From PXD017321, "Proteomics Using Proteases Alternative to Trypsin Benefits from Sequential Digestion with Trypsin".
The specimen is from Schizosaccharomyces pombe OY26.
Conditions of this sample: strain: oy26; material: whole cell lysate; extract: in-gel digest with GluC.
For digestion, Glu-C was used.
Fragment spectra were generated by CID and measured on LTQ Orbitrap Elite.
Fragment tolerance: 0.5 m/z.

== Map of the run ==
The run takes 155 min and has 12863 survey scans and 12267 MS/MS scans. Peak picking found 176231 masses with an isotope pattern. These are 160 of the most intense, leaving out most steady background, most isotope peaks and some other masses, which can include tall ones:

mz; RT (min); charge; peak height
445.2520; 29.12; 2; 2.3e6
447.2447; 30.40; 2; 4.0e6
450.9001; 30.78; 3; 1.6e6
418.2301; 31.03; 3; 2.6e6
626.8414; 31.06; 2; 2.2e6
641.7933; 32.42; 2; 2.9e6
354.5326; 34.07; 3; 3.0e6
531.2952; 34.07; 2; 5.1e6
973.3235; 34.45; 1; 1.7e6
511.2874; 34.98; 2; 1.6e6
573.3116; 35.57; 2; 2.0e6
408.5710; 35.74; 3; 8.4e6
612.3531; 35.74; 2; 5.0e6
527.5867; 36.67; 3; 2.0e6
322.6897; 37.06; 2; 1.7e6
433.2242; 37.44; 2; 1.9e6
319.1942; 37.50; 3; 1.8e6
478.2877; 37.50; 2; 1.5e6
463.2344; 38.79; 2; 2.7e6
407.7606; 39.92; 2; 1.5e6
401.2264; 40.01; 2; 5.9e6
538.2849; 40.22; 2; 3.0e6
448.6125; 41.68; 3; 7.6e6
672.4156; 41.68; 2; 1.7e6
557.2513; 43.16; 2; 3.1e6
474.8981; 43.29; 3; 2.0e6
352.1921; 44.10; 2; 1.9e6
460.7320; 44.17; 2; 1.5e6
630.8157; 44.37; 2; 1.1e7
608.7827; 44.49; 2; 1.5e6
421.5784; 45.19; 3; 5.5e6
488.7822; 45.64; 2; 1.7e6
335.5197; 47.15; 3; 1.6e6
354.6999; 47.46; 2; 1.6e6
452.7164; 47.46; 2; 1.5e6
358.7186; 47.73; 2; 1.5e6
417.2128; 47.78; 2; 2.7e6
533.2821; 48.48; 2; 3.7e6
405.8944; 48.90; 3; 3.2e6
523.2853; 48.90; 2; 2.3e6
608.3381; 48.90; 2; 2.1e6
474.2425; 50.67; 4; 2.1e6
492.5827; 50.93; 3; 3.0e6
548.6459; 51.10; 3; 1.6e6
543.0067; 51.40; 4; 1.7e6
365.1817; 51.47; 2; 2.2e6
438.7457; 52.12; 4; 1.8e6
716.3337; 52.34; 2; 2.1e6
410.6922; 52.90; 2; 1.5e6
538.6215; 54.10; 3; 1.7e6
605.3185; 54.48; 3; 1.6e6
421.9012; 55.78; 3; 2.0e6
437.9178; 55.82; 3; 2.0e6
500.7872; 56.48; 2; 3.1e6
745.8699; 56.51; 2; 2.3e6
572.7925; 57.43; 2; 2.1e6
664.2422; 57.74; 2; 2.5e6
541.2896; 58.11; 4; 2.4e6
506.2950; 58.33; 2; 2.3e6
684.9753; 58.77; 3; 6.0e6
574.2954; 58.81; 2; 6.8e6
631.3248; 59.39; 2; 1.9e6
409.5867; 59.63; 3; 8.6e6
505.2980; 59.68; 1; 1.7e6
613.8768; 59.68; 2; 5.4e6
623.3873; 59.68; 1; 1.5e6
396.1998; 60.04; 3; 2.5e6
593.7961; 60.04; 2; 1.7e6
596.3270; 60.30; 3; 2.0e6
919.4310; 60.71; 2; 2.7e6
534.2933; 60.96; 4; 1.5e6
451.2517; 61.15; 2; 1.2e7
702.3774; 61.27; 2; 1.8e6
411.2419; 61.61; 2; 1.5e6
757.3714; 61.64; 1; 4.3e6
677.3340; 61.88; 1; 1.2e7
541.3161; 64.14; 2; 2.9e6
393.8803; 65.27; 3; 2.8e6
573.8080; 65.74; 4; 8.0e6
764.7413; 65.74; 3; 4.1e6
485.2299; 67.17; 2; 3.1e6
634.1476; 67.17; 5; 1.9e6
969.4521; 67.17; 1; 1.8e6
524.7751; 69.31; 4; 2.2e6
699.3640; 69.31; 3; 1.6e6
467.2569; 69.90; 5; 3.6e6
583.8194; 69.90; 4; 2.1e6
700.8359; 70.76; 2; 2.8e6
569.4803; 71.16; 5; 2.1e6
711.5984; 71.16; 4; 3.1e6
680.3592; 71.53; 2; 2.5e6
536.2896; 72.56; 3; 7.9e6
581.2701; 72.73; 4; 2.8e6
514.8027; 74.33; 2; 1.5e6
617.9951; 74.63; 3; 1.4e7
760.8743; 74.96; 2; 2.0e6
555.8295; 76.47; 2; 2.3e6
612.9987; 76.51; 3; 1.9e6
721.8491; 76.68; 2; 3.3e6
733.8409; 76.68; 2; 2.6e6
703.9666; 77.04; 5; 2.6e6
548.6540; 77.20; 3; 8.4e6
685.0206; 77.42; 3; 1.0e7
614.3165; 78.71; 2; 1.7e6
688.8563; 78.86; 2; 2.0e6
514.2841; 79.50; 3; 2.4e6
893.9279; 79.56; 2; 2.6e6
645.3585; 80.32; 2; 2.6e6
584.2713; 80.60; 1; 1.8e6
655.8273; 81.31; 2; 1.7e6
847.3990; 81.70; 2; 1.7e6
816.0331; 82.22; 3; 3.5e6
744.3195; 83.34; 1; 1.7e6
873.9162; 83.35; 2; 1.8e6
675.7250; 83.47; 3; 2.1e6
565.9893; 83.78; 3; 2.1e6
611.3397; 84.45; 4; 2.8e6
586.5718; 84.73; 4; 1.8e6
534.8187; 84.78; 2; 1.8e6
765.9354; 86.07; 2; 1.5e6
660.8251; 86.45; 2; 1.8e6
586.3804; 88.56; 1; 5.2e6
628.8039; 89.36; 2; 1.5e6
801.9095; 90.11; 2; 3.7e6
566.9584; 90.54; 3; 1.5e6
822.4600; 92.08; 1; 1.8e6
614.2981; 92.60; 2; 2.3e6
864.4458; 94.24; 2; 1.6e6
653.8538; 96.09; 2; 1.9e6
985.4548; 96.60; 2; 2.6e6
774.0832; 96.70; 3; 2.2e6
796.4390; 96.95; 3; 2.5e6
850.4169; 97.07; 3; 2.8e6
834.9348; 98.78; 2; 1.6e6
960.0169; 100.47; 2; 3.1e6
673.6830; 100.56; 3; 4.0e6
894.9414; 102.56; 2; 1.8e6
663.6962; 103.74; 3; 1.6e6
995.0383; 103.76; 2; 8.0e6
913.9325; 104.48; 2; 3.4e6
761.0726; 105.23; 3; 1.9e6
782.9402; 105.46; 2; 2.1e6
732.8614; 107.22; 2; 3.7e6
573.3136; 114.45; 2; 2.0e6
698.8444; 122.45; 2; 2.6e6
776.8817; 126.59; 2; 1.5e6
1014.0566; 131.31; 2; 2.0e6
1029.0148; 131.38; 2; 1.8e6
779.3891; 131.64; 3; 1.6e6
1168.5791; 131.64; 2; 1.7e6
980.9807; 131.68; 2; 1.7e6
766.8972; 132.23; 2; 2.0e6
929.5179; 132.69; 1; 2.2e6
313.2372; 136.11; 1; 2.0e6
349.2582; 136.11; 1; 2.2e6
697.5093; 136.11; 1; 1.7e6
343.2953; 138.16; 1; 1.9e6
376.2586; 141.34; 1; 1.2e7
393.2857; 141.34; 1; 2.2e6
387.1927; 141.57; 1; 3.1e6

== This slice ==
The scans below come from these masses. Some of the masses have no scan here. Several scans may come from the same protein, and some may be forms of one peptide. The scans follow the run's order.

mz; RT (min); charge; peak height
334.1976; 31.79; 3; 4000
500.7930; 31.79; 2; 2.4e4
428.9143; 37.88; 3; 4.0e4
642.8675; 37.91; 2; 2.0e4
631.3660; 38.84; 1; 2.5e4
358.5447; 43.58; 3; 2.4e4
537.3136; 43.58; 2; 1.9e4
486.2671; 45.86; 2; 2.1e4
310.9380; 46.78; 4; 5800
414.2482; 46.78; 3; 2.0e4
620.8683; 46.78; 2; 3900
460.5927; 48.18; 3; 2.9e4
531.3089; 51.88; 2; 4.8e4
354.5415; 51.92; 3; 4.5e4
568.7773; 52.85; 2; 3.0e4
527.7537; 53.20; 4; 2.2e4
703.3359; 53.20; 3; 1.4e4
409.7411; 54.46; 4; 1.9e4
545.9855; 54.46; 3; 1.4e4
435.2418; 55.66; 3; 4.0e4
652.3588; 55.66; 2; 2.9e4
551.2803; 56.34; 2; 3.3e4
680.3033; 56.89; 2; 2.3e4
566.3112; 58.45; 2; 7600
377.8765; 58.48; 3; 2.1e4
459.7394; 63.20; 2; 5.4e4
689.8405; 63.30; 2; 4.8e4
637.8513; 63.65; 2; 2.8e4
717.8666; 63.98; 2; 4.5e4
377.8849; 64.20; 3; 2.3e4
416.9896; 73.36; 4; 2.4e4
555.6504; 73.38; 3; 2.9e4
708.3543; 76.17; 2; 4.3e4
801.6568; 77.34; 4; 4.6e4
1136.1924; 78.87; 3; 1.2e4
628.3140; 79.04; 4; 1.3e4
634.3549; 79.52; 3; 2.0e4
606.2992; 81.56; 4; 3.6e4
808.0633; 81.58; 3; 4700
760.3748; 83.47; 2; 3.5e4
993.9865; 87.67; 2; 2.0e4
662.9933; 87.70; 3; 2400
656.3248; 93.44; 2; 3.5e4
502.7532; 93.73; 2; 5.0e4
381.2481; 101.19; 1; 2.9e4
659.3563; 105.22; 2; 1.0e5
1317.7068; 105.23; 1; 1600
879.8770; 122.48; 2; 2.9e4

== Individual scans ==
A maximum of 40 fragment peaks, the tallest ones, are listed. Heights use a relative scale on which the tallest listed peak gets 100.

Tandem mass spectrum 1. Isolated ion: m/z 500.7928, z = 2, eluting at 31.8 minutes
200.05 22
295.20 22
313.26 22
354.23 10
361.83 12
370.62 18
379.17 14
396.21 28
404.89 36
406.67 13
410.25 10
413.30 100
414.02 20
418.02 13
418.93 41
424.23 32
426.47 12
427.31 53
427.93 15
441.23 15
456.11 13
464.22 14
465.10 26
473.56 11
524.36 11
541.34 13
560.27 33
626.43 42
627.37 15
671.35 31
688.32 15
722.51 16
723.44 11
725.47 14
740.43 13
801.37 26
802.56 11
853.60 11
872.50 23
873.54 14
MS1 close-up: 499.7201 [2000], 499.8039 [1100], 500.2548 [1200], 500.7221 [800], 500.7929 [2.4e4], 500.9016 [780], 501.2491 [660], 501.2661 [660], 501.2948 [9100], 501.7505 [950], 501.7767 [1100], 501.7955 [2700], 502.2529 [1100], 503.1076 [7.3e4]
Best match: KAIQGKNIE 0.99
Protein: Transcription elongation factor S-II (tfs1, P49373)
Assignments: 427.31 b8++, 626.43 b6+, 560.27 y5+, 424.23 b4-NH3+, 671.35 y6-NH3+, 801.37 y7+, 872.50 y8+, 200.05 b2+, 295.20 b3-H2O+, 313.26 b3+, 627.37 b6+ M+1, 441.23 b4+, 688.32 y6+, 873.54 y8+ M+1, 740.43 b7+, 853.60 b8+, 802.56 y7+ M+1

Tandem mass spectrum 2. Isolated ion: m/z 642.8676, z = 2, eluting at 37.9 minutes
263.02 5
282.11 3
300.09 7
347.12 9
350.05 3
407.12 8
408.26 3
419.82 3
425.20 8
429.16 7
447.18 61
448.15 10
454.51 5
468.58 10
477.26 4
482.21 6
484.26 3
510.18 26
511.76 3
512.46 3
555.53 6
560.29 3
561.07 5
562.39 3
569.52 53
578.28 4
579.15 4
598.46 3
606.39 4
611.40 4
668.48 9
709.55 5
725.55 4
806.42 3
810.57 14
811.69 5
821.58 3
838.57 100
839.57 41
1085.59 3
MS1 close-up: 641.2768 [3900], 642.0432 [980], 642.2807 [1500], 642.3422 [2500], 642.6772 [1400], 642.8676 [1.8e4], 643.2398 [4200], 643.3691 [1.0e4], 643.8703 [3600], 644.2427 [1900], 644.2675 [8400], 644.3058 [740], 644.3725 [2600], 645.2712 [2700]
Best match: AKKRLAGIPSDE 0.99
Protein: Uncharacterized hydrolase C215.10 (SPBC215.10, O94314)
Assignments: 838.57 b8+, 447.18 y4+, 569.52 b11++ or a5+, 839.57 b8+ M+1, 810.57 a8+, 448.15 y4+ M+1, 468.58 b9++, 668.48 b6+, 429.16 y4-H2O+, 263.02 y2+, 725.55 b7+, 1085.59 y10+, 350.05 y3+, 484.26 b4+, 560.29 y5+, 821.58 b8-NH3+

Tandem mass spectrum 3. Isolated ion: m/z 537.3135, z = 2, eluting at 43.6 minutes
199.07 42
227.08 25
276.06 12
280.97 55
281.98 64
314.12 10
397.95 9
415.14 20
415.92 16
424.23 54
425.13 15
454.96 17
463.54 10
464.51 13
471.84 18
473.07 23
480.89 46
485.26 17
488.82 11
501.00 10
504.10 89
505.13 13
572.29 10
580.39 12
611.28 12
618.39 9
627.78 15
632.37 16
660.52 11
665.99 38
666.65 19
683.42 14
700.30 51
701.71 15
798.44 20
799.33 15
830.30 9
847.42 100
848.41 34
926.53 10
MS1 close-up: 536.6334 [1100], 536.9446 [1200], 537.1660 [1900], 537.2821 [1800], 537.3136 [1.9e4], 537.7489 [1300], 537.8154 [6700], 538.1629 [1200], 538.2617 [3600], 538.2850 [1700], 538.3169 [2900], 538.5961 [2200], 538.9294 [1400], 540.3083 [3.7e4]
Best match: LLSQKLDKE 0.99
Protein: Aspartate aminotransferase, mitochondrial (SPBC725.01, O94320)
Assignments: 847.42 y7+, 504.10 y4+, 424.23 y7++ or b4-H2O+, 480.89 y8++, 199.07 a2+, 848.41 y7+ M+1, 227.08 b2+, 798.44 b7+, 632.37 y5+, 683.42 b6+, 505.13 y4+ M+1, 276.06 y2+, 926.53 b8+, 314.12 b3+

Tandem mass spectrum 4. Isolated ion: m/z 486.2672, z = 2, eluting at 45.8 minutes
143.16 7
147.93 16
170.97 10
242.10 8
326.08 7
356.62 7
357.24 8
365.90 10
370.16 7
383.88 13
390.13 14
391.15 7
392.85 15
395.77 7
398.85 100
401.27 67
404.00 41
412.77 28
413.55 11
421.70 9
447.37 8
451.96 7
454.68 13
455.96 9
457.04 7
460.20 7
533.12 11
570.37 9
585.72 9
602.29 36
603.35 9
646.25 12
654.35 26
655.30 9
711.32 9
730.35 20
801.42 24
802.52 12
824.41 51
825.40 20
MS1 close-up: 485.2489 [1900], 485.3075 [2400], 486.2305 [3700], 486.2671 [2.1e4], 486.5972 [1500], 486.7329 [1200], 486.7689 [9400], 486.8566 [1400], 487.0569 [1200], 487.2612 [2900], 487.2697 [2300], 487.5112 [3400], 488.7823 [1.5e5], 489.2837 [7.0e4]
Best match: GLAQQRGIE 0.99
Protein: Probable 6-phosphogluconolactonase (SPCC16C4.10, O74455)
Assignments: 401.27 y7++, 824.41 b8+, 602.29 y5+, 412.77 b8++, 654.35 b6+, 801.42 y7+, 825.40 b8+ M+1, 730.35 y6+, 147.93 y1+, 802.52 y7+ M+1, 365.90 y6++, 170.97 b2+, 655.30 b6+ M+1, 603.35 y5+ M+1, 711.32 b7+, 242.10 b3+, 370.16 b4+, 143.16 a2+

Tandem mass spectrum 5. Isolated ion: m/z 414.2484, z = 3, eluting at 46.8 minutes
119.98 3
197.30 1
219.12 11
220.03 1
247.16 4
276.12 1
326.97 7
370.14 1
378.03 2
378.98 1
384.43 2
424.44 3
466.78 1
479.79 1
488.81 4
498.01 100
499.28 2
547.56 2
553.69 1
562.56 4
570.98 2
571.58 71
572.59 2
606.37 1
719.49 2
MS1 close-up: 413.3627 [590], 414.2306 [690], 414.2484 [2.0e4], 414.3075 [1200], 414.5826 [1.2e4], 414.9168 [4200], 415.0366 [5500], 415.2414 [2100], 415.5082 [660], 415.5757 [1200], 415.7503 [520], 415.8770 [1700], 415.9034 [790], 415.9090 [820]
Best match: VFFKIKKTTE 0.99
Protein: Ubiquitin-like protein pmt3/smt3 (pmt3, O13351)
Assignments: 498.01 y8++, 571.58 y9++, 219.12 a2+, 562.56 y9-H2O++, 247.16 b2+, 119.98 Imm-F, 424.44 y7++, 719.49 y6+, 547.56 b9++, 606.37 y5+

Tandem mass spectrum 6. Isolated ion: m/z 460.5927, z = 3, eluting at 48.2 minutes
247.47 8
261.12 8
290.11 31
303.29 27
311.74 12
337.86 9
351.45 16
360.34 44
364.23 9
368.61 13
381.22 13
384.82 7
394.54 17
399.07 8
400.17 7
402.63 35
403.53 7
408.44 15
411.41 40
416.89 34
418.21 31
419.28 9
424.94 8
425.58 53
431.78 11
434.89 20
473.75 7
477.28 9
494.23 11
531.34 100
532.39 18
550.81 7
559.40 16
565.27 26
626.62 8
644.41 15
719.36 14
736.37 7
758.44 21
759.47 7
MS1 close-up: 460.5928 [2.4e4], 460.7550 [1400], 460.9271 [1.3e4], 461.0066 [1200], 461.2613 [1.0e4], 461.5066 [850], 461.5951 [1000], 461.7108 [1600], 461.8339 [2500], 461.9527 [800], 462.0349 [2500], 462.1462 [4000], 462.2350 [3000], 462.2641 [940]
Best match: KDHIQNLLKPSS 0.99
Protein: Alpha-1,2-galactosyltransferase (gma12, Q09174)
Assignments: 531.34 y5+, 425.58 b7++ or b11+++, 418.21 y4+, 290.11 y3+, 758.44 y7+, 434.89 y8-H2O++, 532.39 y5+ M+1, 644.41 y6+, 719.36 b6-NH3+, 368.61 b6++, 381.22 b3+, 311.74 b5++, 494.23 b4+, 419.28 y4+ M+1, 364.23 b3-NH3+ or b9+++, 477.28 b4-NH3+, 626.62 y11++, 736.37 b6+, 759.47 y7+ M+1

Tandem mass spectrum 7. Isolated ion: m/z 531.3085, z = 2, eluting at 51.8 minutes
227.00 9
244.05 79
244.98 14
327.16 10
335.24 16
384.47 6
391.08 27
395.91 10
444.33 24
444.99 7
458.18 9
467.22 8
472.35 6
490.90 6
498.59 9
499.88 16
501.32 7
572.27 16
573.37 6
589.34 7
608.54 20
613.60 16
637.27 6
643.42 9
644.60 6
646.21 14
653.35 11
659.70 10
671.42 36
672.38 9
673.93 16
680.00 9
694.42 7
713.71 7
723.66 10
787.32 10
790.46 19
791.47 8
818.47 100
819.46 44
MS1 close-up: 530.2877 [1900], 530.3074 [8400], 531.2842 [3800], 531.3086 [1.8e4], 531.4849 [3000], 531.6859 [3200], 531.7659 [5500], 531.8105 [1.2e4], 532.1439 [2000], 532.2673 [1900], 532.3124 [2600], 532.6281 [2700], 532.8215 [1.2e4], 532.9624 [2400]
Best match: RSSLKVFPQ 0.99
Protein: Probable 6-phosphogluconolactonase (SPCC16C4.10, O74455)
Assignments: 818.47 y7+, 244.05 y2+ or b2+, 819.46 y7+ M+1, 671.42 b6+, 391.08 y3+, 444.33 b4+ or y8-H2O++, 790.46 a7+, 572.27 b5+, 653.35 b6-H2O+, 643.42 a6+, 672.38 b6+ M+1, 227.00 b2-NH3+ or y2-NH3+, 573.37 b5+ M+1

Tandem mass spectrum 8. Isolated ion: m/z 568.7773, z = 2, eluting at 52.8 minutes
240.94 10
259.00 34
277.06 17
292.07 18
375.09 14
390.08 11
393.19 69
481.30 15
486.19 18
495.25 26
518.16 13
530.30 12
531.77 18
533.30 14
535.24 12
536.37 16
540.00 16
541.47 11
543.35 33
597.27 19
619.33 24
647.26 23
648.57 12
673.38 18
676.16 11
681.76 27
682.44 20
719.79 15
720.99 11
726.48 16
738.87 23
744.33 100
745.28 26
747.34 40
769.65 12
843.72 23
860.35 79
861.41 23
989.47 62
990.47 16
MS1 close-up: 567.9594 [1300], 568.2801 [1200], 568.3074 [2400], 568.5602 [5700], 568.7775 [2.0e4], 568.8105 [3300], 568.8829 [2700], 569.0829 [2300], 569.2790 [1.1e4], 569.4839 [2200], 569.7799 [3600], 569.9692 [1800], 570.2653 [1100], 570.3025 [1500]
Best match: KYTPEQIEE 0.99
Protein: Glutathione synthetase large chain (gsa1, P35669)
Assignments: 744.33 y6+, 860.35 b7+, 393.19 b3+, 989.47 b8+, 747.34 b6+, 745.28 y6+ M+1, 495.25 b8++, 619.33 b5+, 861.41 b7+ M+1, 647.26 y5+, 292.07 b2+, 277.06 y2+, 990.47 b8+ M+1, 375.09 b3-H2O+, 518.16 y4+, 390.08 y3+

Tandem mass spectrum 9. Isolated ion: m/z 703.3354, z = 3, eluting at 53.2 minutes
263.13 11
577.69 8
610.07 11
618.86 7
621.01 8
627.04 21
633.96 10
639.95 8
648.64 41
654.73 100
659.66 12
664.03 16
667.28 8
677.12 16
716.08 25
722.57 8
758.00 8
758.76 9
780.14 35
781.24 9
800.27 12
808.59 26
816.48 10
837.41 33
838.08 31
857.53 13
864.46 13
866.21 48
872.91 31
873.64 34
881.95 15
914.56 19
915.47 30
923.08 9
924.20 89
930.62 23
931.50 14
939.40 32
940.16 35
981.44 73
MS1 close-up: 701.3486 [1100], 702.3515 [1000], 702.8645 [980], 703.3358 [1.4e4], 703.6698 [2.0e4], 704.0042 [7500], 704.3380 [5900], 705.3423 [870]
Best match: TEDMNKSNRKLLQDATDE 0.99
Protein: Tripeptidyl-peptidase 2 homolog (tpp2, Q9UT05)
Assignments: 654.73 b17+++, 981.44 b17++, 780.14 b13++, 837.41 b14++, 939.40 y16++, 872.91 b15++, 716.08 b12++, 930.62 y16-H2O++, 914.56 b16-H2O++, 881.95 y15++, 659.66 b11++, 263.13 y2+, 816.48 y14++

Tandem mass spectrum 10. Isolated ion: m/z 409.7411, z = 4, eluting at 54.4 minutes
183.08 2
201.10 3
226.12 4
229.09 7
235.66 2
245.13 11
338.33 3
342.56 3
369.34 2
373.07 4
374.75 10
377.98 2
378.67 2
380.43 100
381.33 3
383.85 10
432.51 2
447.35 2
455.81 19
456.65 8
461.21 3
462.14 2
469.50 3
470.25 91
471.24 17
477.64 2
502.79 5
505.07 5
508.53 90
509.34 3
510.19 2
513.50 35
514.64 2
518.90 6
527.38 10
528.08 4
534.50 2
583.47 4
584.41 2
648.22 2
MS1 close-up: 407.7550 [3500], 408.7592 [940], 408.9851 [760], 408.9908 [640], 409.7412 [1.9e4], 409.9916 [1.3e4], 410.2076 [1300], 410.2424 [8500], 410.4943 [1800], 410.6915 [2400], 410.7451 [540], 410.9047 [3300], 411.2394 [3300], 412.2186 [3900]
Best match: IDINQKKNVLPKPE 0.99
Protein: Uncharacterized hydrolase C215.10 (SPBC215.10, O94314)
Assignments: 470.25 y4+, 508.53 y13+++, 471.24 y4+ M+1, 245.13 y2+, 229.09 b2+, 583.47 y5+, 373.07 y3+, 201.10 a2+

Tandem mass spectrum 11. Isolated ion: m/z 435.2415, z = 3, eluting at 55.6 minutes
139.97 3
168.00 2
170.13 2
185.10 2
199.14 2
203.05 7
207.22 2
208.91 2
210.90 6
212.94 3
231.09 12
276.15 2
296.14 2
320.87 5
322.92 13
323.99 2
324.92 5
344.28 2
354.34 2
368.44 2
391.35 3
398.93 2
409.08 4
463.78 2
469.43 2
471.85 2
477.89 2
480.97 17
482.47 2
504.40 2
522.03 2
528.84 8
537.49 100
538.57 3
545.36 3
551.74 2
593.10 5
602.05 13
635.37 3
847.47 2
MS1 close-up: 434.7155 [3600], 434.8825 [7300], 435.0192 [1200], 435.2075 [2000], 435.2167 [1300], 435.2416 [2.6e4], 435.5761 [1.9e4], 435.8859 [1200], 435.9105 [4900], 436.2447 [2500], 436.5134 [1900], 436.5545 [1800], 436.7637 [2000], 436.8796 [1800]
Best match: TELLSQKLDKE 0.99
Protein: Aspartate aminotransferase, mitochondrial (SPBC725.01, O94320)
Assignments: 537.49 y9++, 480.97 y8++, 602.05 y10++, 231.09 b2+, 203.05 a2+, 391.35 y3+, 344.28 b3+, 847.47 y7+

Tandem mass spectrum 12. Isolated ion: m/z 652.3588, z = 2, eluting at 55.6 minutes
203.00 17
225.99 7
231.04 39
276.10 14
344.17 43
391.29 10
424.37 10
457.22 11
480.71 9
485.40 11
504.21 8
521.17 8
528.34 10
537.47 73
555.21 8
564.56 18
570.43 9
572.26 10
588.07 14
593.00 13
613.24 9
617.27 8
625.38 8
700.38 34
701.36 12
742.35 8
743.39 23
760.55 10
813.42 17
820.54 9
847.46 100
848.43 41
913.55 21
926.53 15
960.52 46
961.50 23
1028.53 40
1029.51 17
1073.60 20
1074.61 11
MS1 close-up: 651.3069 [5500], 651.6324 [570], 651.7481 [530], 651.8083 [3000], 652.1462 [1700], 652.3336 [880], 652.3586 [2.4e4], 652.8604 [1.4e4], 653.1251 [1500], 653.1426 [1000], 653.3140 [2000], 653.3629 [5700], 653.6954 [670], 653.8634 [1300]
The same neutral mass as scan 11, in a different charge state and at about the same time. Shared peaks include that scan's b2+, b3+, y3+, y7+, y8++ and y9++.
Best match: TELLSQKLDKE 0.99
Protein: Aspartate aminotransferase, mitochondrial (SPBC725.01, O94320)
Assignments: 847.46 y7+, 537.47 y9++, 960.52 y8+, 344.17 b3+, 848.43 y7+ M+1, 1028.53 b9+, 231.04 b2+, 961.50 y8+ M+1, 743.39 y6-NH3+, 913.55 b8+, 1073.60 y9+, 203.00 a2+, 1029.51 b9+ M+1, 276.10 y2+, 593.00 y10-H2O++, 1074.61 y9+ M+1, 457.22 b4+, 424.37 y7++, 391.29 y3+, 528.34 y9-H2O++, 480.71 y8++, 742.35 y6-H2O+, 504.21 y4+

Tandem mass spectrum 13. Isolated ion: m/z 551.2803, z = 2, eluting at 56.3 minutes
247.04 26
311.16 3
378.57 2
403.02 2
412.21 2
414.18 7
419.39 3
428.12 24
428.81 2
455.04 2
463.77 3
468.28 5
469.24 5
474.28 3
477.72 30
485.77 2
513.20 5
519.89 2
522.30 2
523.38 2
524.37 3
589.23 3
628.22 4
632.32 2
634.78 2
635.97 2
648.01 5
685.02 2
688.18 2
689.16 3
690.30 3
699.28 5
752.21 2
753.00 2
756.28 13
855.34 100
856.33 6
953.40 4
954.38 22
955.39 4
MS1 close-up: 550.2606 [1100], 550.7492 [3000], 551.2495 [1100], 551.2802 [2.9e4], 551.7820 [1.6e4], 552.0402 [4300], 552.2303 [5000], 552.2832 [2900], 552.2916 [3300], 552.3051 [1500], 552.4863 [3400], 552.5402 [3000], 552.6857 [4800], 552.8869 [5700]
Best match: RENIDAGVVE 0.98
Protein: Tripeptidyl-peptidase 2 homolog (tpp2, Q9UT05)
Assignments: 855.34 b8+, 477.72 b9++, 247.04 y2+, 428.12 b8++, 954.38 b9+, 756.28 b7+, 856.33 b8+ M+1, 513.20 b4+, 699.28 b6+, 628.22 b5+, 955.39 b9+ M+1, 589.23 y6+, 474.28 y5+

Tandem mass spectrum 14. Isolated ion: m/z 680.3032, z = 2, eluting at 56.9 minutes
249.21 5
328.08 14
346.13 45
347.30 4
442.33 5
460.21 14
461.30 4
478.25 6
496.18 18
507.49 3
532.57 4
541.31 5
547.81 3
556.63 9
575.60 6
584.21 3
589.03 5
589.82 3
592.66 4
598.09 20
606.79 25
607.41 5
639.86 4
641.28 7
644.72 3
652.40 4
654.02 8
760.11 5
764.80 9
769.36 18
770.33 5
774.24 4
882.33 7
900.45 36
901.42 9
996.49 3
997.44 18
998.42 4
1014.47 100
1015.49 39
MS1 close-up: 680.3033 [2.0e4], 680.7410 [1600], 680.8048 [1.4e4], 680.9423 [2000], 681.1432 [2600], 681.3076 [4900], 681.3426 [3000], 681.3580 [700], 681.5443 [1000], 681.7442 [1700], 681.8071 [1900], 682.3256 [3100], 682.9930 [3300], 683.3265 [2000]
Best match: GYTRYQMNPTE 0.99
Protein: tRNA (guanine(26)-N(2))-dimethyltransferase (trm1, Q9P804)
Assignments: 1014.47 b8+, 346.13 y3+, 1015.49 b8+ M+1, 900.45 b7+, 606.79 b10++, 769.36 b6+, 997.44 b8-NH3+, 328.08 y3-H2O+, 460.21 y4+ or b4-H2O+, 901.42 b7+ M+1, 641.28 b5+, 478.25 b4+, 770.33 b6+ M+1, 249.21 y2+, 998.42 b8-NH3+ M+1, 996.49 b8-H2O+

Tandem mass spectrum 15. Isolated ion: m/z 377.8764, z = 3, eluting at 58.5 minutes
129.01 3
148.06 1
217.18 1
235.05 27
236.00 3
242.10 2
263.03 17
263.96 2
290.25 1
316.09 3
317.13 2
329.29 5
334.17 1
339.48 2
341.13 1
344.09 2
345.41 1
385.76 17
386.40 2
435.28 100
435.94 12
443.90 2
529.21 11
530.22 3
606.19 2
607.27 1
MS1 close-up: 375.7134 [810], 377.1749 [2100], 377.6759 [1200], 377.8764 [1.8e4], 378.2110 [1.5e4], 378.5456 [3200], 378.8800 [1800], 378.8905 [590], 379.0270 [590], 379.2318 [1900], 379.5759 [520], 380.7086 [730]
Best match: DFVLKPQRE 0.99
Protein: Glutathione synthetase large chain (gsa1, P35669)
Assignments: 435.28 y7++, 235.05 a2+, 385.76 y6++, 263.03 b2+, 529.21 y4+, 329.29 y5++, 530.22 y4+ M+1

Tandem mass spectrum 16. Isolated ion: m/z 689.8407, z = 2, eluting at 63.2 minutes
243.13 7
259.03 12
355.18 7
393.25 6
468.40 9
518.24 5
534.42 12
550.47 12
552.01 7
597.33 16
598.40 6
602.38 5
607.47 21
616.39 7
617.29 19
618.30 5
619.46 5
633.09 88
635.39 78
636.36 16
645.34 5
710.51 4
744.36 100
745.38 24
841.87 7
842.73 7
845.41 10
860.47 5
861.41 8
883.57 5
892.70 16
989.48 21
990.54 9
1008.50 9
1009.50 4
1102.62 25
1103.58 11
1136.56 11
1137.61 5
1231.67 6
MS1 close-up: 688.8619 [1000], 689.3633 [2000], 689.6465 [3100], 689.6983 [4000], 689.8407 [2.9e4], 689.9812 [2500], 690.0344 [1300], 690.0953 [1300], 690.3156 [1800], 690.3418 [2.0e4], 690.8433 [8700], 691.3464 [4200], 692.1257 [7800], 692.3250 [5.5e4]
Compared with scan 8, this peptide measures about 242.13 Da heavier. Recurring here: that scan's y4+ and y6+. Moved by the same mass: that scan's b2+ to 534.42 (b4+ here), b3+ to 635.39 (b5+ here), b5+ to 861.41 (b7+ here), b6+ to 989.48 (b8+ here), b7+ to 1102.62 (b9+ here).
Best match: IEKYTPEQIEE 0.99
Protein: Glutathione synthetase large chain (gsa1, P35669)
Assignments: 744.36 y6+, 633.09 y10++, 635.39 b5+, 1102.62 b9+, 745.38 y6+ M+1, 989.48 b8+, 607.47 b10-H2O++ or a5+, 617.29 b5-H2O+, 636.36 b5+ M+1, 259.03 y2-H2O+, 534.42 b4+, 1136.56 y9+, 1103.58 b9+ M+1, 845.41 y7+, 1008.50 y8+, 990.54 b8+ M+1, 861.41 b7+, 243.13 b2+, 616.39 b10++, 552.01 b9++, 1231.67 b10+, 1137.61 y9+ M+1, 518.24 y4+, 1009.50 y8+ M+1

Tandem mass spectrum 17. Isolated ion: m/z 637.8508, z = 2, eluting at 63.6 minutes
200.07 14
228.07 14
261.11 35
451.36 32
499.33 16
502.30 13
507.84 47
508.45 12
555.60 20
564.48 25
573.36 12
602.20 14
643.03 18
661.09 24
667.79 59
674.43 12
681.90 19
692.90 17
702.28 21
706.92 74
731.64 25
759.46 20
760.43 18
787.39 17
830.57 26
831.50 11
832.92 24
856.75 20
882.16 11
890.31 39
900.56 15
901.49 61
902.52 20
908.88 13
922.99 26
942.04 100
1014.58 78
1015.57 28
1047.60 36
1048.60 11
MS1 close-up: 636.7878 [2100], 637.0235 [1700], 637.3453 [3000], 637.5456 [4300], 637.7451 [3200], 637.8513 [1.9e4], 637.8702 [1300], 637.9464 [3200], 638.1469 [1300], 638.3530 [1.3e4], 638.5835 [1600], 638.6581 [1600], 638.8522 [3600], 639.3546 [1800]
Best match: NISKTSAGAAILE 0.99
Protein: tRNA (guanine(26)-N(2))-dimethyltransferase (trm1, Q9P804)
Assignments: 1014.58 b11+, 901.49 b10+, 507.84 b11++, 1047.60 y11+, 261.11 y2+, 451.36 b10++, 1015.57 b11+ M+1, 830.57 b9+, 731.64 y8+, 564.48 b12++, 702.28 b7+, 902.52 b10+ M+1, 759.46 b8+, 200.07 a2+, 228.07 b2+, 573.36 y6+, 674.43 a7+, 1048.60 y11+ M+1, 831.50 b9+ M+1

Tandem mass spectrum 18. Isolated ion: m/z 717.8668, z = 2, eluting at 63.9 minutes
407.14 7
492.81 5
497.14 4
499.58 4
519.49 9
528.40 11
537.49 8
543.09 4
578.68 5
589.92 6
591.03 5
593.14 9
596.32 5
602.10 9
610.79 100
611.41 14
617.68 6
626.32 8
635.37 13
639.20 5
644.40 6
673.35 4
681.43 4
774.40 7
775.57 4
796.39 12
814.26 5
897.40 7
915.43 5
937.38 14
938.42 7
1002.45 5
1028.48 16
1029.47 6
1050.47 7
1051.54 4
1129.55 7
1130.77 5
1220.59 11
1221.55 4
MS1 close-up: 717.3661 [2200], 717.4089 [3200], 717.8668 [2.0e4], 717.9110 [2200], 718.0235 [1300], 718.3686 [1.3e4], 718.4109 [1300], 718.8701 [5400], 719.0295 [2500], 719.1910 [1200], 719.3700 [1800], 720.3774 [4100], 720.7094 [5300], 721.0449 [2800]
Best match: ITPQRLSTMTSAE 0.99
Protein: Transcription elongation factor S-II (tfs1, P49373)
Assignments: 610.79 y11++, 1028.48 b9+, 635.37 b12-H2O++, 796.39 b7+, 1220.59 y11+, 1129.55 b10+, 407.14 y4+, 897.40 b8+, 1029.47 b9+ M+1, 596.32 b5+, 639.20 y6+, 1221.55 y11+ M+1, 681.43 a6+

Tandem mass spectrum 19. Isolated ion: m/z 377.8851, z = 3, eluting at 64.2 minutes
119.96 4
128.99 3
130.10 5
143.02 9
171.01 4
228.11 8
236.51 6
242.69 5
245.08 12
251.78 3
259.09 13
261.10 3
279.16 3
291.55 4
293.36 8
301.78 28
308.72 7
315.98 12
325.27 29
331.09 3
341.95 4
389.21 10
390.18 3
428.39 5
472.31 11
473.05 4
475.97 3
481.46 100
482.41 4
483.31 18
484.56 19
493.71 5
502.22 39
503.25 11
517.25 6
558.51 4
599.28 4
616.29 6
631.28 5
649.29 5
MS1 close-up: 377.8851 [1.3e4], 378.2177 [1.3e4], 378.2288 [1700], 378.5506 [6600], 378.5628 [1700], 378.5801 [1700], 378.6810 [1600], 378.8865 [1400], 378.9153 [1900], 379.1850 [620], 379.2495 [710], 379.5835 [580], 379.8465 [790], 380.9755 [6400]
Best match: GIKLAFEKPE 0.90
Protein: Glutathione synthetase large chain (gsa1, P35669)
Assignments: 481.46 y8++, 502.22 y4+, 325.27 y5++, 483.31 b5+, 245.08 y2+, 315.98 b6++, 472.31 y8-H2O++, 503.25 y4+ M+1, 143.02 a2+, 649.29 y5+, 130.10 y1-H2O+, 119.96 Imm-F, 171.01 b2+

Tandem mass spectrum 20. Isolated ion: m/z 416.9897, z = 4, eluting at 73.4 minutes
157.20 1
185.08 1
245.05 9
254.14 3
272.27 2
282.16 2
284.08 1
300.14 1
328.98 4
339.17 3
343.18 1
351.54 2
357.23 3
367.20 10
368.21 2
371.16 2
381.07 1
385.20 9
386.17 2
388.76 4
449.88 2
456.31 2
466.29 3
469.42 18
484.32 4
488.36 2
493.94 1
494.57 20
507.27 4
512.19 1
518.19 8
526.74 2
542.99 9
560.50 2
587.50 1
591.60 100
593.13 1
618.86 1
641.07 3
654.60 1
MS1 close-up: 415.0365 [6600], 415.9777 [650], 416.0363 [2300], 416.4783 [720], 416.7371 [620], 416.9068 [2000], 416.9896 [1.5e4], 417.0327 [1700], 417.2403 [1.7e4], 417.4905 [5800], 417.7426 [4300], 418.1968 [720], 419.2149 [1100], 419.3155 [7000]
Best match: LASLVPADKFKLHPE 0.99
Protein: Sulfide:quinone oxidoreductase, mitochondrial (hmt2, O94284)
Assignments: 591.60 y10++, 494.57 y13+++, 367.20 b4-H2O+, 542.99 y9++, 385.20 b4+, 245.05 y2+, 507.27 y8++, 484.32 b5+, 254.14 b3-H2O+, 357.23 a4+, 641.07 y11++, 466.29 b5-H2O+, 456.31 a5+, 368.21 b4-H2O+ M+1, 386.17 b4+ M+1

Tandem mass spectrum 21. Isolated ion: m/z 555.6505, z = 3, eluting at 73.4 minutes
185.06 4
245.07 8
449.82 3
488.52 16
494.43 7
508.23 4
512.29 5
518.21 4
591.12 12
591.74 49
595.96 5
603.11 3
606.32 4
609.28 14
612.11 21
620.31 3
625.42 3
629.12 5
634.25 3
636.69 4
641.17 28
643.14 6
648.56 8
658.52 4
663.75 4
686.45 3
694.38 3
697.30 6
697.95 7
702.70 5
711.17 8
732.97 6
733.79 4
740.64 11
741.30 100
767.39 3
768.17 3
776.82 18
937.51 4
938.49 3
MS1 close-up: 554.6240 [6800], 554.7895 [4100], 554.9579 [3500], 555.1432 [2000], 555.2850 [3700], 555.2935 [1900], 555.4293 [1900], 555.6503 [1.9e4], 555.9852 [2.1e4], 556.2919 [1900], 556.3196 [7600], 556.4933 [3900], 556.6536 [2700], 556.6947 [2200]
The same neutral mass as scan 20, in a different charge state and at about the same time. Shared peaks include that scan's y2+, y10++ and y11++.
Best match: LASLVPADKFKLHPE 0.99
Protein: Sulfide:quinone oxidoreductase, mitochondrial (hmt2, O94284)
Assignments: 741.30 y13++, 591.74 y10++, 641.17 y11++, 776.82 y14++, 488.52 y13-H2O+++, 711.17 b13++, 245.07 y2+, 697.30 y12++, 606.32 y5-NH3+, 185.06 b2+, 449.82 y7++, 767.39 b8+

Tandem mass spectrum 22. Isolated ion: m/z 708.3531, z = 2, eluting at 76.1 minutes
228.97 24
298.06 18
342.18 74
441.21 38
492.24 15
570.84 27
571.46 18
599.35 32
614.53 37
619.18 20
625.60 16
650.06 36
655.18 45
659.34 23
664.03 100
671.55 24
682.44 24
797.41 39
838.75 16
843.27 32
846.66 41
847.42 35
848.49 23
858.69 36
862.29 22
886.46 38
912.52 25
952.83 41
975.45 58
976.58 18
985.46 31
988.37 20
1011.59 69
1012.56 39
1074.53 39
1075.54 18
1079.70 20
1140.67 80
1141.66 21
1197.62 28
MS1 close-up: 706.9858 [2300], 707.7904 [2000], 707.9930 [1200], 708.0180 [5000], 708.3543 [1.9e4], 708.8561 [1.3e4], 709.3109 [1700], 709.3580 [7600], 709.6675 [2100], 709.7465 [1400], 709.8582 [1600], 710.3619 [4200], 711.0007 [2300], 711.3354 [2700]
Best match: NNLVKLDDVEGEA 0.99
Protein: RWD domain-containing protein C1393.09c (SPCC1393.09c, O94721)
Assignments: 664.03 b12++, 1140.67 b10+, 342.18 b3+, 1011.59 b9+, 975.45 y9+, 1074.53 y10+, 797.41 b7+, 1012.56 b9+ M+1, 441.21 b4+, 847.42 y8+, 599.35 b11++, 1197.62 b11+, 570.84 b10++, 912.52 b8+, 228.97 b2+, 682.44 b6+, 848.49 y8+ M+1, 1141.66 b10+ M+1, 619.18 y6+, 1075.54 y10+ M+1, 976.58 y9+ M+1

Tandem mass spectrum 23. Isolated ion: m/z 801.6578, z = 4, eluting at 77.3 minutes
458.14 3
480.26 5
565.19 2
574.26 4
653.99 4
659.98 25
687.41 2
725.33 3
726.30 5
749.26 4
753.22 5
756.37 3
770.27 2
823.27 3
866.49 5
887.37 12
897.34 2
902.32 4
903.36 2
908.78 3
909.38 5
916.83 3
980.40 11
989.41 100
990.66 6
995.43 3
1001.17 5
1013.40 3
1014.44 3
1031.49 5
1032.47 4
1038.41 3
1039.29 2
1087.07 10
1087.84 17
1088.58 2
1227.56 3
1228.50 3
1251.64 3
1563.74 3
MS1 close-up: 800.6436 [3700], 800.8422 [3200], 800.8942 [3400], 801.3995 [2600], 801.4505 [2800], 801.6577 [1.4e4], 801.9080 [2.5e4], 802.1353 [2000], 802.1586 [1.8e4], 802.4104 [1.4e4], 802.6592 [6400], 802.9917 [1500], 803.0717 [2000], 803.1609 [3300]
Best match: (ac)-SSQLKSTWAPVPSTKPSQPC(cam)KIGTDFKGE 0.90
Protein: Uncharacterized WD repeat-containing protein C9G1.05 (SPAC9G1.05, O14301)
Assignments: 989.41 y18++, 659.98 y18+++, 980.40 y18-H2O++ or y18-NH3++, 1087.07 y20++, 1031.49 b9+, 866.49 y8+, 480.26 y4+, 753.22 y7+, 1032.47 b9+ M+1, 1227.56 b11+, 1013.40 b9-H2O+, 1228.50 b11+ M+1, 1563.74 y14+, 1251.64 y11+, 458.14 b4+, 756.37 b7-H2O+, 1038.41 y19++

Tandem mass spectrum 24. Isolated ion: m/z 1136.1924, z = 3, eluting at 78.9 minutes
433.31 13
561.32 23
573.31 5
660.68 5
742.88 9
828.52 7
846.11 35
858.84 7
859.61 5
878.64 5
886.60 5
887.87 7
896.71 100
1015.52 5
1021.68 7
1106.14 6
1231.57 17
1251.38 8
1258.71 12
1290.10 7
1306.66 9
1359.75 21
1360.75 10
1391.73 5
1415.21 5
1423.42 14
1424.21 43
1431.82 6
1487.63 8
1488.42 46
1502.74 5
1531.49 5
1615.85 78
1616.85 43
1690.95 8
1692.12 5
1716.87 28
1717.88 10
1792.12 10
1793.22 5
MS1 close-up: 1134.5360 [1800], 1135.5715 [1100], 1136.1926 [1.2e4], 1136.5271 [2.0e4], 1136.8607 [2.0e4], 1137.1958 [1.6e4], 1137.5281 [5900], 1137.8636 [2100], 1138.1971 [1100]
Best match: (ac)-SESPSANISDADKSAITPTTGDTSQQDVKPSTE 0.90
Protein: Ubiquitin-like protein pmt3/smt3 (pmt3, O13351)
Assignments: 896.71 y17++, 1615.85 b16+, 1616.85 b16+ M+1, 846.11 y16++, 1716.87 b17+, 561.32 y5+, 433.31 y4+, 1717.88 b17+ M+1, 742.88 b15-H2O++, 1690.95 y16+, 1290.10 y25++, 828.52 b8+, 1431.82 b14+, 886.60 y8-NH3+, 1502.74 b15+, 1391.73 y13+, 573.31 a6+, 1531.49 y30++, 1692.12 y16+ M+1

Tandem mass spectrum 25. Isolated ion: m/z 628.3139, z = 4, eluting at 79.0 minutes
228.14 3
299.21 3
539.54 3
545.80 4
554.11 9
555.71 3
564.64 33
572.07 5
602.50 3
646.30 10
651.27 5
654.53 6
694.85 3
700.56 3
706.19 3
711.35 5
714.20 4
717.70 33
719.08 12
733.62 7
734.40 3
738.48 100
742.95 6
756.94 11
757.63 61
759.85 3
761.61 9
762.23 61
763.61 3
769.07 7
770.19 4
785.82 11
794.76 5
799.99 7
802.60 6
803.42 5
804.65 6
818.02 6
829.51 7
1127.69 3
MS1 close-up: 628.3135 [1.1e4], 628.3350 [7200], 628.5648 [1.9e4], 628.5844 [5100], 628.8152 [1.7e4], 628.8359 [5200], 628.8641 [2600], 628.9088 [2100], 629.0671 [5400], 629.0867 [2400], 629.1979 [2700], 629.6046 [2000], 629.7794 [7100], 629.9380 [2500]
Best match: LQAVRSTFADMYPLDDTPRGKE 0.90
Protein: Glutathione synthetase large chain (gsa1, P35669)
Assignments: 738.48 b7-H2O+, 564.64 y10++, 756.94 y20+++, 646.30 y11++, 769.07 y13++, 804.65 y14++, 802.60 y7+, 711.35 y12++, 1127.69 y10+, 759.85 y13-H2O++

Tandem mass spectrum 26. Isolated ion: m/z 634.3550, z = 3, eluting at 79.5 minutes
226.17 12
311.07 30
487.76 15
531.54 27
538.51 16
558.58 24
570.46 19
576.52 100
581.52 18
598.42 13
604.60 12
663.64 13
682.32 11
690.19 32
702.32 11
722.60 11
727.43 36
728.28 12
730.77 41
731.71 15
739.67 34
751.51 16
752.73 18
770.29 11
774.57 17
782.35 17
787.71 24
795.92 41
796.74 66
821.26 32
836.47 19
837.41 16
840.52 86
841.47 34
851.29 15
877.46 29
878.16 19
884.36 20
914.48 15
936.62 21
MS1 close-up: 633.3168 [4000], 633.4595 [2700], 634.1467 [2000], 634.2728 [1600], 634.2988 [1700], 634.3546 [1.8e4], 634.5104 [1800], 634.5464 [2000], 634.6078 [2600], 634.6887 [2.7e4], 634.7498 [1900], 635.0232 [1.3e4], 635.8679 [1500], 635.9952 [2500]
Best match: (ac)-ADQLRTLPKNAKVIYE 0.99
Protein: Probable DNA-directed RNA polymerase III subunit rpc6 (rpc6, O94553)
Assignments: 840.52 b7+, 795.92 b14++, 727.43 b6+, 739.67 b13++, 841.47 b7+ M+1, 690.19 b12++, 311.07 y2+, 877.46 b15++, 531.54 y9++, 558.58 y14+++, 836.47 y7+, 581.52 b10-H2O++, 728.28 b6+ M+1, 722.60 y6+

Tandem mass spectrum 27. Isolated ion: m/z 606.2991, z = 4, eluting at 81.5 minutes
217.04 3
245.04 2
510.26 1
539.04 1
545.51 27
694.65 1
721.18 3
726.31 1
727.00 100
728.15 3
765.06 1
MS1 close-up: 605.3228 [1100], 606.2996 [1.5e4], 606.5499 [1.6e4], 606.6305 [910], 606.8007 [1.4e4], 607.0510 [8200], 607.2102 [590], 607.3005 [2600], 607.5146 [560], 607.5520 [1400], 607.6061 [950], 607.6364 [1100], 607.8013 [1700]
Best match: MIPSDYSNKFYPVDGVVPKHE 0.90
Protein: Tripeptidyl-peptidase 2 homolog (tpp2, Q9UT05)
Assignments: 727.00 y19+++, 217.04 a2+, 245.04 b2+, 510.26 y4+

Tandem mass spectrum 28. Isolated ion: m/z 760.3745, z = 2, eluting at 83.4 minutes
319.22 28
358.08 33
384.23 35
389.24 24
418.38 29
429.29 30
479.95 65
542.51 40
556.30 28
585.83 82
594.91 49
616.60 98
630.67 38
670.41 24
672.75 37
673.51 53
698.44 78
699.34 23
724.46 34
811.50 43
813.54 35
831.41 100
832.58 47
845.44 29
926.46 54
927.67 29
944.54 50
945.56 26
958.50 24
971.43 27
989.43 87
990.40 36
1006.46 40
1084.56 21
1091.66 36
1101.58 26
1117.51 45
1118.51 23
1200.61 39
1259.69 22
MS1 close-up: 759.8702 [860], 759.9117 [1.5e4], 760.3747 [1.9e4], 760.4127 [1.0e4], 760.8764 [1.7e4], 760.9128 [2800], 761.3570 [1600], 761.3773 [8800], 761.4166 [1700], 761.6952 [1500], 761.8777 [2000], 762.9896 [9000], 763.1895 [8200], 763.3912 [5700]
Best match: (ac)-MDSADIRSAKAALE 0.99
Protein: Transcription elongation factor S-II (tfs1, P49373)
Assignments: 831.41 b7+, 616.60 y12++, 989.43 b9+, 479.95 y9++, 594.91 b11++, 832.58 b7+ M+1, 1117.51 b10+, 990.40 b9+ M+1, 358.08 b3-H2O+, 429.29 b4-H2O+, 845.44 y8+, 971.43 b9-H2O+, 958.50 y9+, 1118.51 b10+ M+1, 1259.69 b12+

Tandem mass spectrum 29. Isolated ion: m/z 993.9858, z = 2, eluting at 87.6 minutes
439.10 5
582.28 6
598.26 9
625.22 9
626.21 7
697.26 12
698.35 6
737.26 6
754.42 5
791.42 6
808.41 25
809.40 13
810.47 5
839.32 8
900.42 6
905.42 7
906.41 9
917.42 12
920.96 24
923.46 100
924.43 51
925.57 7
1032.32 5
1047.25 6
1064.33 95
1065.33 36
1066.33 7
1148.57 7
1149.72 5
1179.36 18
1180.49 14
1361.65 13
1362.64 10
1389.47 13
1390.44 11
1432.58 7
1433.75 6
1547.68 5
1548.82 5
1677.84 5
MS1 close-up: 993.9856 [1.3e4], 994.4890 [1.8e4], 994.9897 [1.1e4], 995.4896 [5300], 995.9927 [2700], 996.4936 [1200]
Best match: LLKENPIDPQNVADEYE 0.90
Protein: Probable 6-phosphogluconolactonase (SPCC16C4.10, O74455)
Assignments: 923.46 b8+, 1064.33 y9+, 924.43 b8+ M+1, 1065.33 y9+ M+1, 808.41 b7+, 1179.36 y10+, 1180.49 y10+ M+1, 1389.47 y12+, 1361.65 b12+, 809.40 b7+ M+1, 1390.44 y12+ M+1, 1362.64 b12+ M+1, 598.26 b5+, 906.41 b8-NH3+, 839.32 y7+, 905.42 b8-H2O+, 1432.58 b13+, 1148.57 b10+, 1047.25 y9-NH3+, 791.42 b7-NH3+, 1433.75 b13+ M+1, 1149.72 b10+ M+1, 1547.68 b14+, 1548.82 b14+ M+1

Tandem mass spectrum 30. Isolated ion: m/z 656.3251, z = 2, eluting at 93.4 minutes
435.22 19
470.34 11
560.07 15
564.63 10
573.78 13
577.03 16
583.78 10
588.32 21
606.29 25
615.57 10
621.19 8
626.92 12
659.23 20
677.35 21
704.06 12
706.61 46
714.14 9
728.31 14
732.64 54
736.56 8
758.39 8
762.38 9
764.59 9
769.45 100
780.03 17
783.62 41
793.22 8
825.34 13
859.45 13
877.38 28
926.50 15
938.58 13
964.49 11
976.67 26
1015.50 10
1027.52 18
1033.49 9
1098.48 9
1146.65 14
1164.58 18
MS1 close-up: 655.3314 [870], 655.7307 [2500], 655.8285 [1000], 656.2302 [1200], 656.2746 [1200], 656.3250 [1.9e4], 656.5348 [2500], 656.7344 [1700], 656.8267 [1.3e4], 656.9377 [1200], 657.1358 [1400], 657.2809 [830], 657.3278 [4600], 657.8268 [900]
Best match: GGVATGYASLSSIE 0.99
Protein: Glutathione synthetase large chain (gsa1, P35669)
Assignments: 706.61 y7+, 877.38 b10+, 606.29 b7+, 677.35 b8+, 588.32 b7-H2O+, 659.23 b8-H2O+, 435.22 y4+, 1027.52 y10+, 1164.58 b13+, 926.50 y9+, 1146.65 b13-H2O+, 859.45 b10-H2O+, 964.49 b11+, 1098.48 y11+, 1033.49 b12-H2O+

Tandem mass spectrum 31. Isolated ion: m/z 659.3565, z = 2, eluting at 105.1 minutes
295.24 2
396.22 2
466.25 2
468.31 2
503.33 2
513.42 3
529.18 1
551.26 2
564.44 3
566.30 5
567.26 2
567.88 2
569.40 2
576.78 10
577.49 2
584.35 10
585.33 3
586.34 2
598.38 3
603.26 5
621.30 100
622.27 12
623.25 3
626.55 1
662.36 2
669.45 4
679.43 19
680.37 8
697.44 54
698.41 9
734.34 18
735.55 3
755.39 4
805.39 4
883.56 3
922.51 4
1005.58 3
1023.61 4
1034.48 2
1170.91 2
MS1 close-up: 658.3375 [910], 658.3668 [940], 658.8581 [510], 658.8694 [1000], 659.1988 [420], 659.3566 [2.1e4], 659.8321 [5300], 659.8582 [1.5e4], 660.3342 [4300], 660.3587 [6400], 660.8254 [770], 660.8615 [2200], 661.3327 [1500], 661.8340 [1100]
Best match: VALTQALPQTFE 0.99
Protein: Uncharacterized hydrolase C215.10 (SPBC215.10, O94314)
Assignments: 621.30 y5+, 697.44 b7+, 679.43 b7-H2O+, 734.34 y6+, 622.27 y5+ M+1, 584.35 b6+, 698.41 b7+ M+1, 566.30 b6-H2O+, 603.26 y5-H2O+, 1023.61 b10+, 805.39 y7+, 669.45 a7+, 922.51 b9+, 585.33 b6+ M+1, 513.42 b5+, 1005.58 b10-H2O+, 1034.48 y9+, 295.24 y2+, 396.22 y3+

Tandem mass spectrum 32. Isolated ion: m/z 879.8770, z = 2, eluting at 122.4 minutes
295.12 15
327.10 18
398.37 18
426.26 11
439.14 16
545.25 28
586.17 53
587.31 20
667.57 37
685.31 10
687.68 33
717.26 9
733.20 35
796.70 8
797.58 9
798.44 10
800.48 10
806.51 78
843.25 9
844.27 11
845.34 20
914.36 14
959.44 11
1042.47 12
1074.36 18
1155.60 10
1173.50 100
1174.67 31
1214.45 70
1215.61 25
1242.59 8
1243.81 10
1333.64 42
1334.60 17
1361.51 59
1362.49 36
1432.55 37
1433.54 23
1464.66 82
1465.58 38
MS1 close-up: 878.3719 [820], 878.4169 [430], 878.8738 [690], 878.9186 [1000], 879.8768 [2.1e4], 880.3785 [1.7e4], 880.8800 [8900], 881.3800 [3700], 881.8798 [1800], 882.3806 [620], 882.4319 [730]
Best match: NVLAFGDGANDVC(cam)MFE 0.99
Protein: Uncharacterized hydrolase C215.10 (SPBC215.10, O94314)
Assignments: 1173.50 b12+, 1464.66 b14+, 1214.45 y11+, 1361.51 y12+, 586.17 y4+, 1333.64 b13+, 1465.58 b14+ M+1, 1432.55 y13+, 1362.49 y12+ M+1, 1174.67 b12+ M+1, 545.25 b5+, 1215.61 y11+ M+1, 1433.54 y13+ M+1, 587.31 y4+ M+1, 845.34 b9+, 398.37 b4+, 327.10 b3+, 1074.36 b11+, 1334.60 b13+ M+1, 295.12 y2+, 914.36 y7+, 1042.47 y9+, 959.44 b10+, 426.26 y3+, 800.48 y6+, 685.31 y5+, 1155.60 b12-H2O+, 717.26 b7+

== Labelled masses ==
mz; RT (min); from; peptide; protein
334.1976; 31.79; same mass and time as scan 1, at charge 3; KAIQGKNIE; tfs1
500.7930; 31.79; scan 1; KAIQGKNIE; tfs1
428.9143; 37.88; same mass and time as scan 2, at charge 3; AKKRLAGIPSDE; SPBC215.10
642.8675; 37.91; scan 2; AKKRLAGIPSDE; SPBC215.10
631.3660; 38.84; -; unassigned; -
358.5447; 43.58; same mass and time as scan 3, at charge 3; LLSQKLDKE; SPBC725.01
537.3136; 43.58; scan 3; LLSQKLDKE; SPBC725.01
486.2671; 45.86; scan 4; GLAQQRGIE; SPCC16C4.10
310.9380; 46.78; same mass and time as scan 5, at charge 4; VFFKIKKTTE; pmt3
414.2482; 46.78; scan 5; VFFKIKKTTE; pmt3
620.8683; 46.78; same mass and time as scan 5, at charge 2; VFFKIKKTTE; pmt3
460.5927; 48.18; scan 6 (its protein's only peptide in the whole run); KDHIQNLLKPSS; gma12 (rests on one peptide)
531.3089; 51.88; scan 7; RSSLKVFPQ; SPCC16C4.10
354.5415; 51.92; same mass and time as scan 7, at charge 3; RSSLKVFPQ; SPCC16C4.10
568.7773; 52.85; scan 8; KYTPEQIEE; gsa1
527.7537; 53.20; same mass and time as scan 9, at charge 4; TEDMNKSNRKLLQDATDE; tpp2
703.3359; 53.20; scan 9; TEDMNKSNRKLLQDATDE; tpp2
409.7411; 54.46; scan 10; IDINQKKNVLPKPE; SPBC215.10
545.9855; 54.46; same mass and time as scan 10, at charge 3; IDINQKKNVLPKPE; SPBC215.10
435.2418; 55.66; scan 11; TELLSQKLDKE; SPBC725.01
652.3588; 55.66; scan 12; TELLSQKLDKE; SPBC725.01
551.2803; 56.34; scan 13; RENIDAGVVE; tpp2
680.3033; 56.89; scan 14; GYTRYQMNPTE; trm1
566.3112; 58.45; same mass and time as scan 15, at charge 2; DFVLKPQRE; gsa1
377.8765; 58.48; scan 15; DFVLKPQRE; gsa1
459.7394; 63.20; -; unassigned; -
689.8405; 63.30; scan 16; IEKYTPEQIEE; gsa1
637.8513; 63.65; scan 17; NISKTSAGAAILE; trm1
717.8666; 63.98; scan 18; ITPQRLSTMTSAE; tfs1
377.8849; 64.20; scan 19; GIKLAFEKPE; gsa1
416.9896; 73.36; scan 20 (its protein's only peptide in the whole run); LASLVPADKFKLHPE; hmt2 (rests on one peptide)
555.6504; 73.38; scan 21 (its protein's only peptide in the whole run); LASLVPADKFKLHPE; hmt2 (rests on one peptide)
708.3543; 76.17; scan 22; NNLVKLDDVEGEA; SPCC1393.09c
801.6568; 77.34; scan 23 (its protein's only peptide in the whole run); (ac)-SSQLKSTWAPVPSTKPSQPC(cam)KIGTDFKGE; SPAC9G1.05 (rests on one peptide)
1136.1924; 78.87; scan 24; (ac)-SESPSANISDADKSAITPTTGDTSQQDVKPSTE; pmt3
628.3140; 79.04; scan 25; LQAVRSTFADMYPLDDTPRGKE; gsa1
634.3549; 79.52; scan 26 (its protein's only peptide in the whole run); (ac)-ADQLRTLPKNAKVIYE; rpc6 (rests on one peptide)
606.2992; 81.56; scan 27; MIPSDYSNKFYPVDGVVPKHE; tpp2
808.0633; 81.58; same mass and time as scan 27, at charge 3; MIPSDYSNKFYPVDGVVPKHE; tpp2
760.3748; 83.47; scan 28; (ac)-MDSADIRSAKAALE; tfs1
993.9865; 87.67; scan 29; LLKENPIDPQNVADEYE; SPCC16C4.10
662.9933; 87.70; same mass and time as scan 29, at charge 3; LLKENPIDPQNVADEYE; SPCC16C4.10
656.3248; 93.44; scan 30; GGVATGYASLSSIE; gsa1
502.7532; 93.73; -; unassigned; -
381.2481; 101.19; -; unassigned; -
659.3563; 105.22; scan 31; VALTQALPQTFE; SPBC215.10
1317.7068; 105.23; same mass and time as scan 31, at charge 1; VALTQALPQTFE; SPBC215.10
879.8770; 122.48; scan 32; NVLAFGDGANDVC(cam)MFE; SPBC215.10

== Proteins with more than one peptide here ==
- Scans 1, 18 and 28: 3 peptides of Transcription elongation factor S-II (tfs1, P49373). These scans cover residues 1-23 and 207-219 of its 293 residues.
- Scans 2, 10, 31 and 32: 4 peptides of Uncharacterized hydrolase C215.10 (SPBC215.10, O94314). These scans cover residues 6-19, 190-213 and 240-255 of its 302 residues.
- Scans 3, 11 and 12: 2 peptides of Aspartate aminotransferase, mitochondrial (SPBC725.01, O94320). These scans cover residues 92-102 of its 437 residues.
- Scans 4, 7 and 29: 3 peptides of Probable 6-phosphogluconolactonase (SPCC16C4.10, O74455). These scans cover residues 50-58, 107-123 and 249-257 of its 257 residues.
- Scans 5 and 24: 2 peptides of Ubiquitin-like protein pmt3/smt3 (pmt3, O13351). These scans cover residues 2-34 and 48-57 of its 117 residues.
- Scans 8, 15, 16, 19, 25 and 30: 6 peptides of Glutathione synthetase large chain (gsa1, P35669). These scans cover residues 3-13, 351-391 and 482-495 of its 498 residues.
- Scans 9, 13 and 27: 3 peptides of Tripeptidyl-peptidase 2 homolog (tpp2, Q9UT05). These scans cover residues 1-21, 139-156 and 938-947 of its 1218 residues.
- Scans 14 and 17: 2 peptides of tRNA (guanine(26)-N(2))-dimethyltransferase (trm1, Q9P804). These scans cover residues 483-495 and 518-528 of its 548 residues.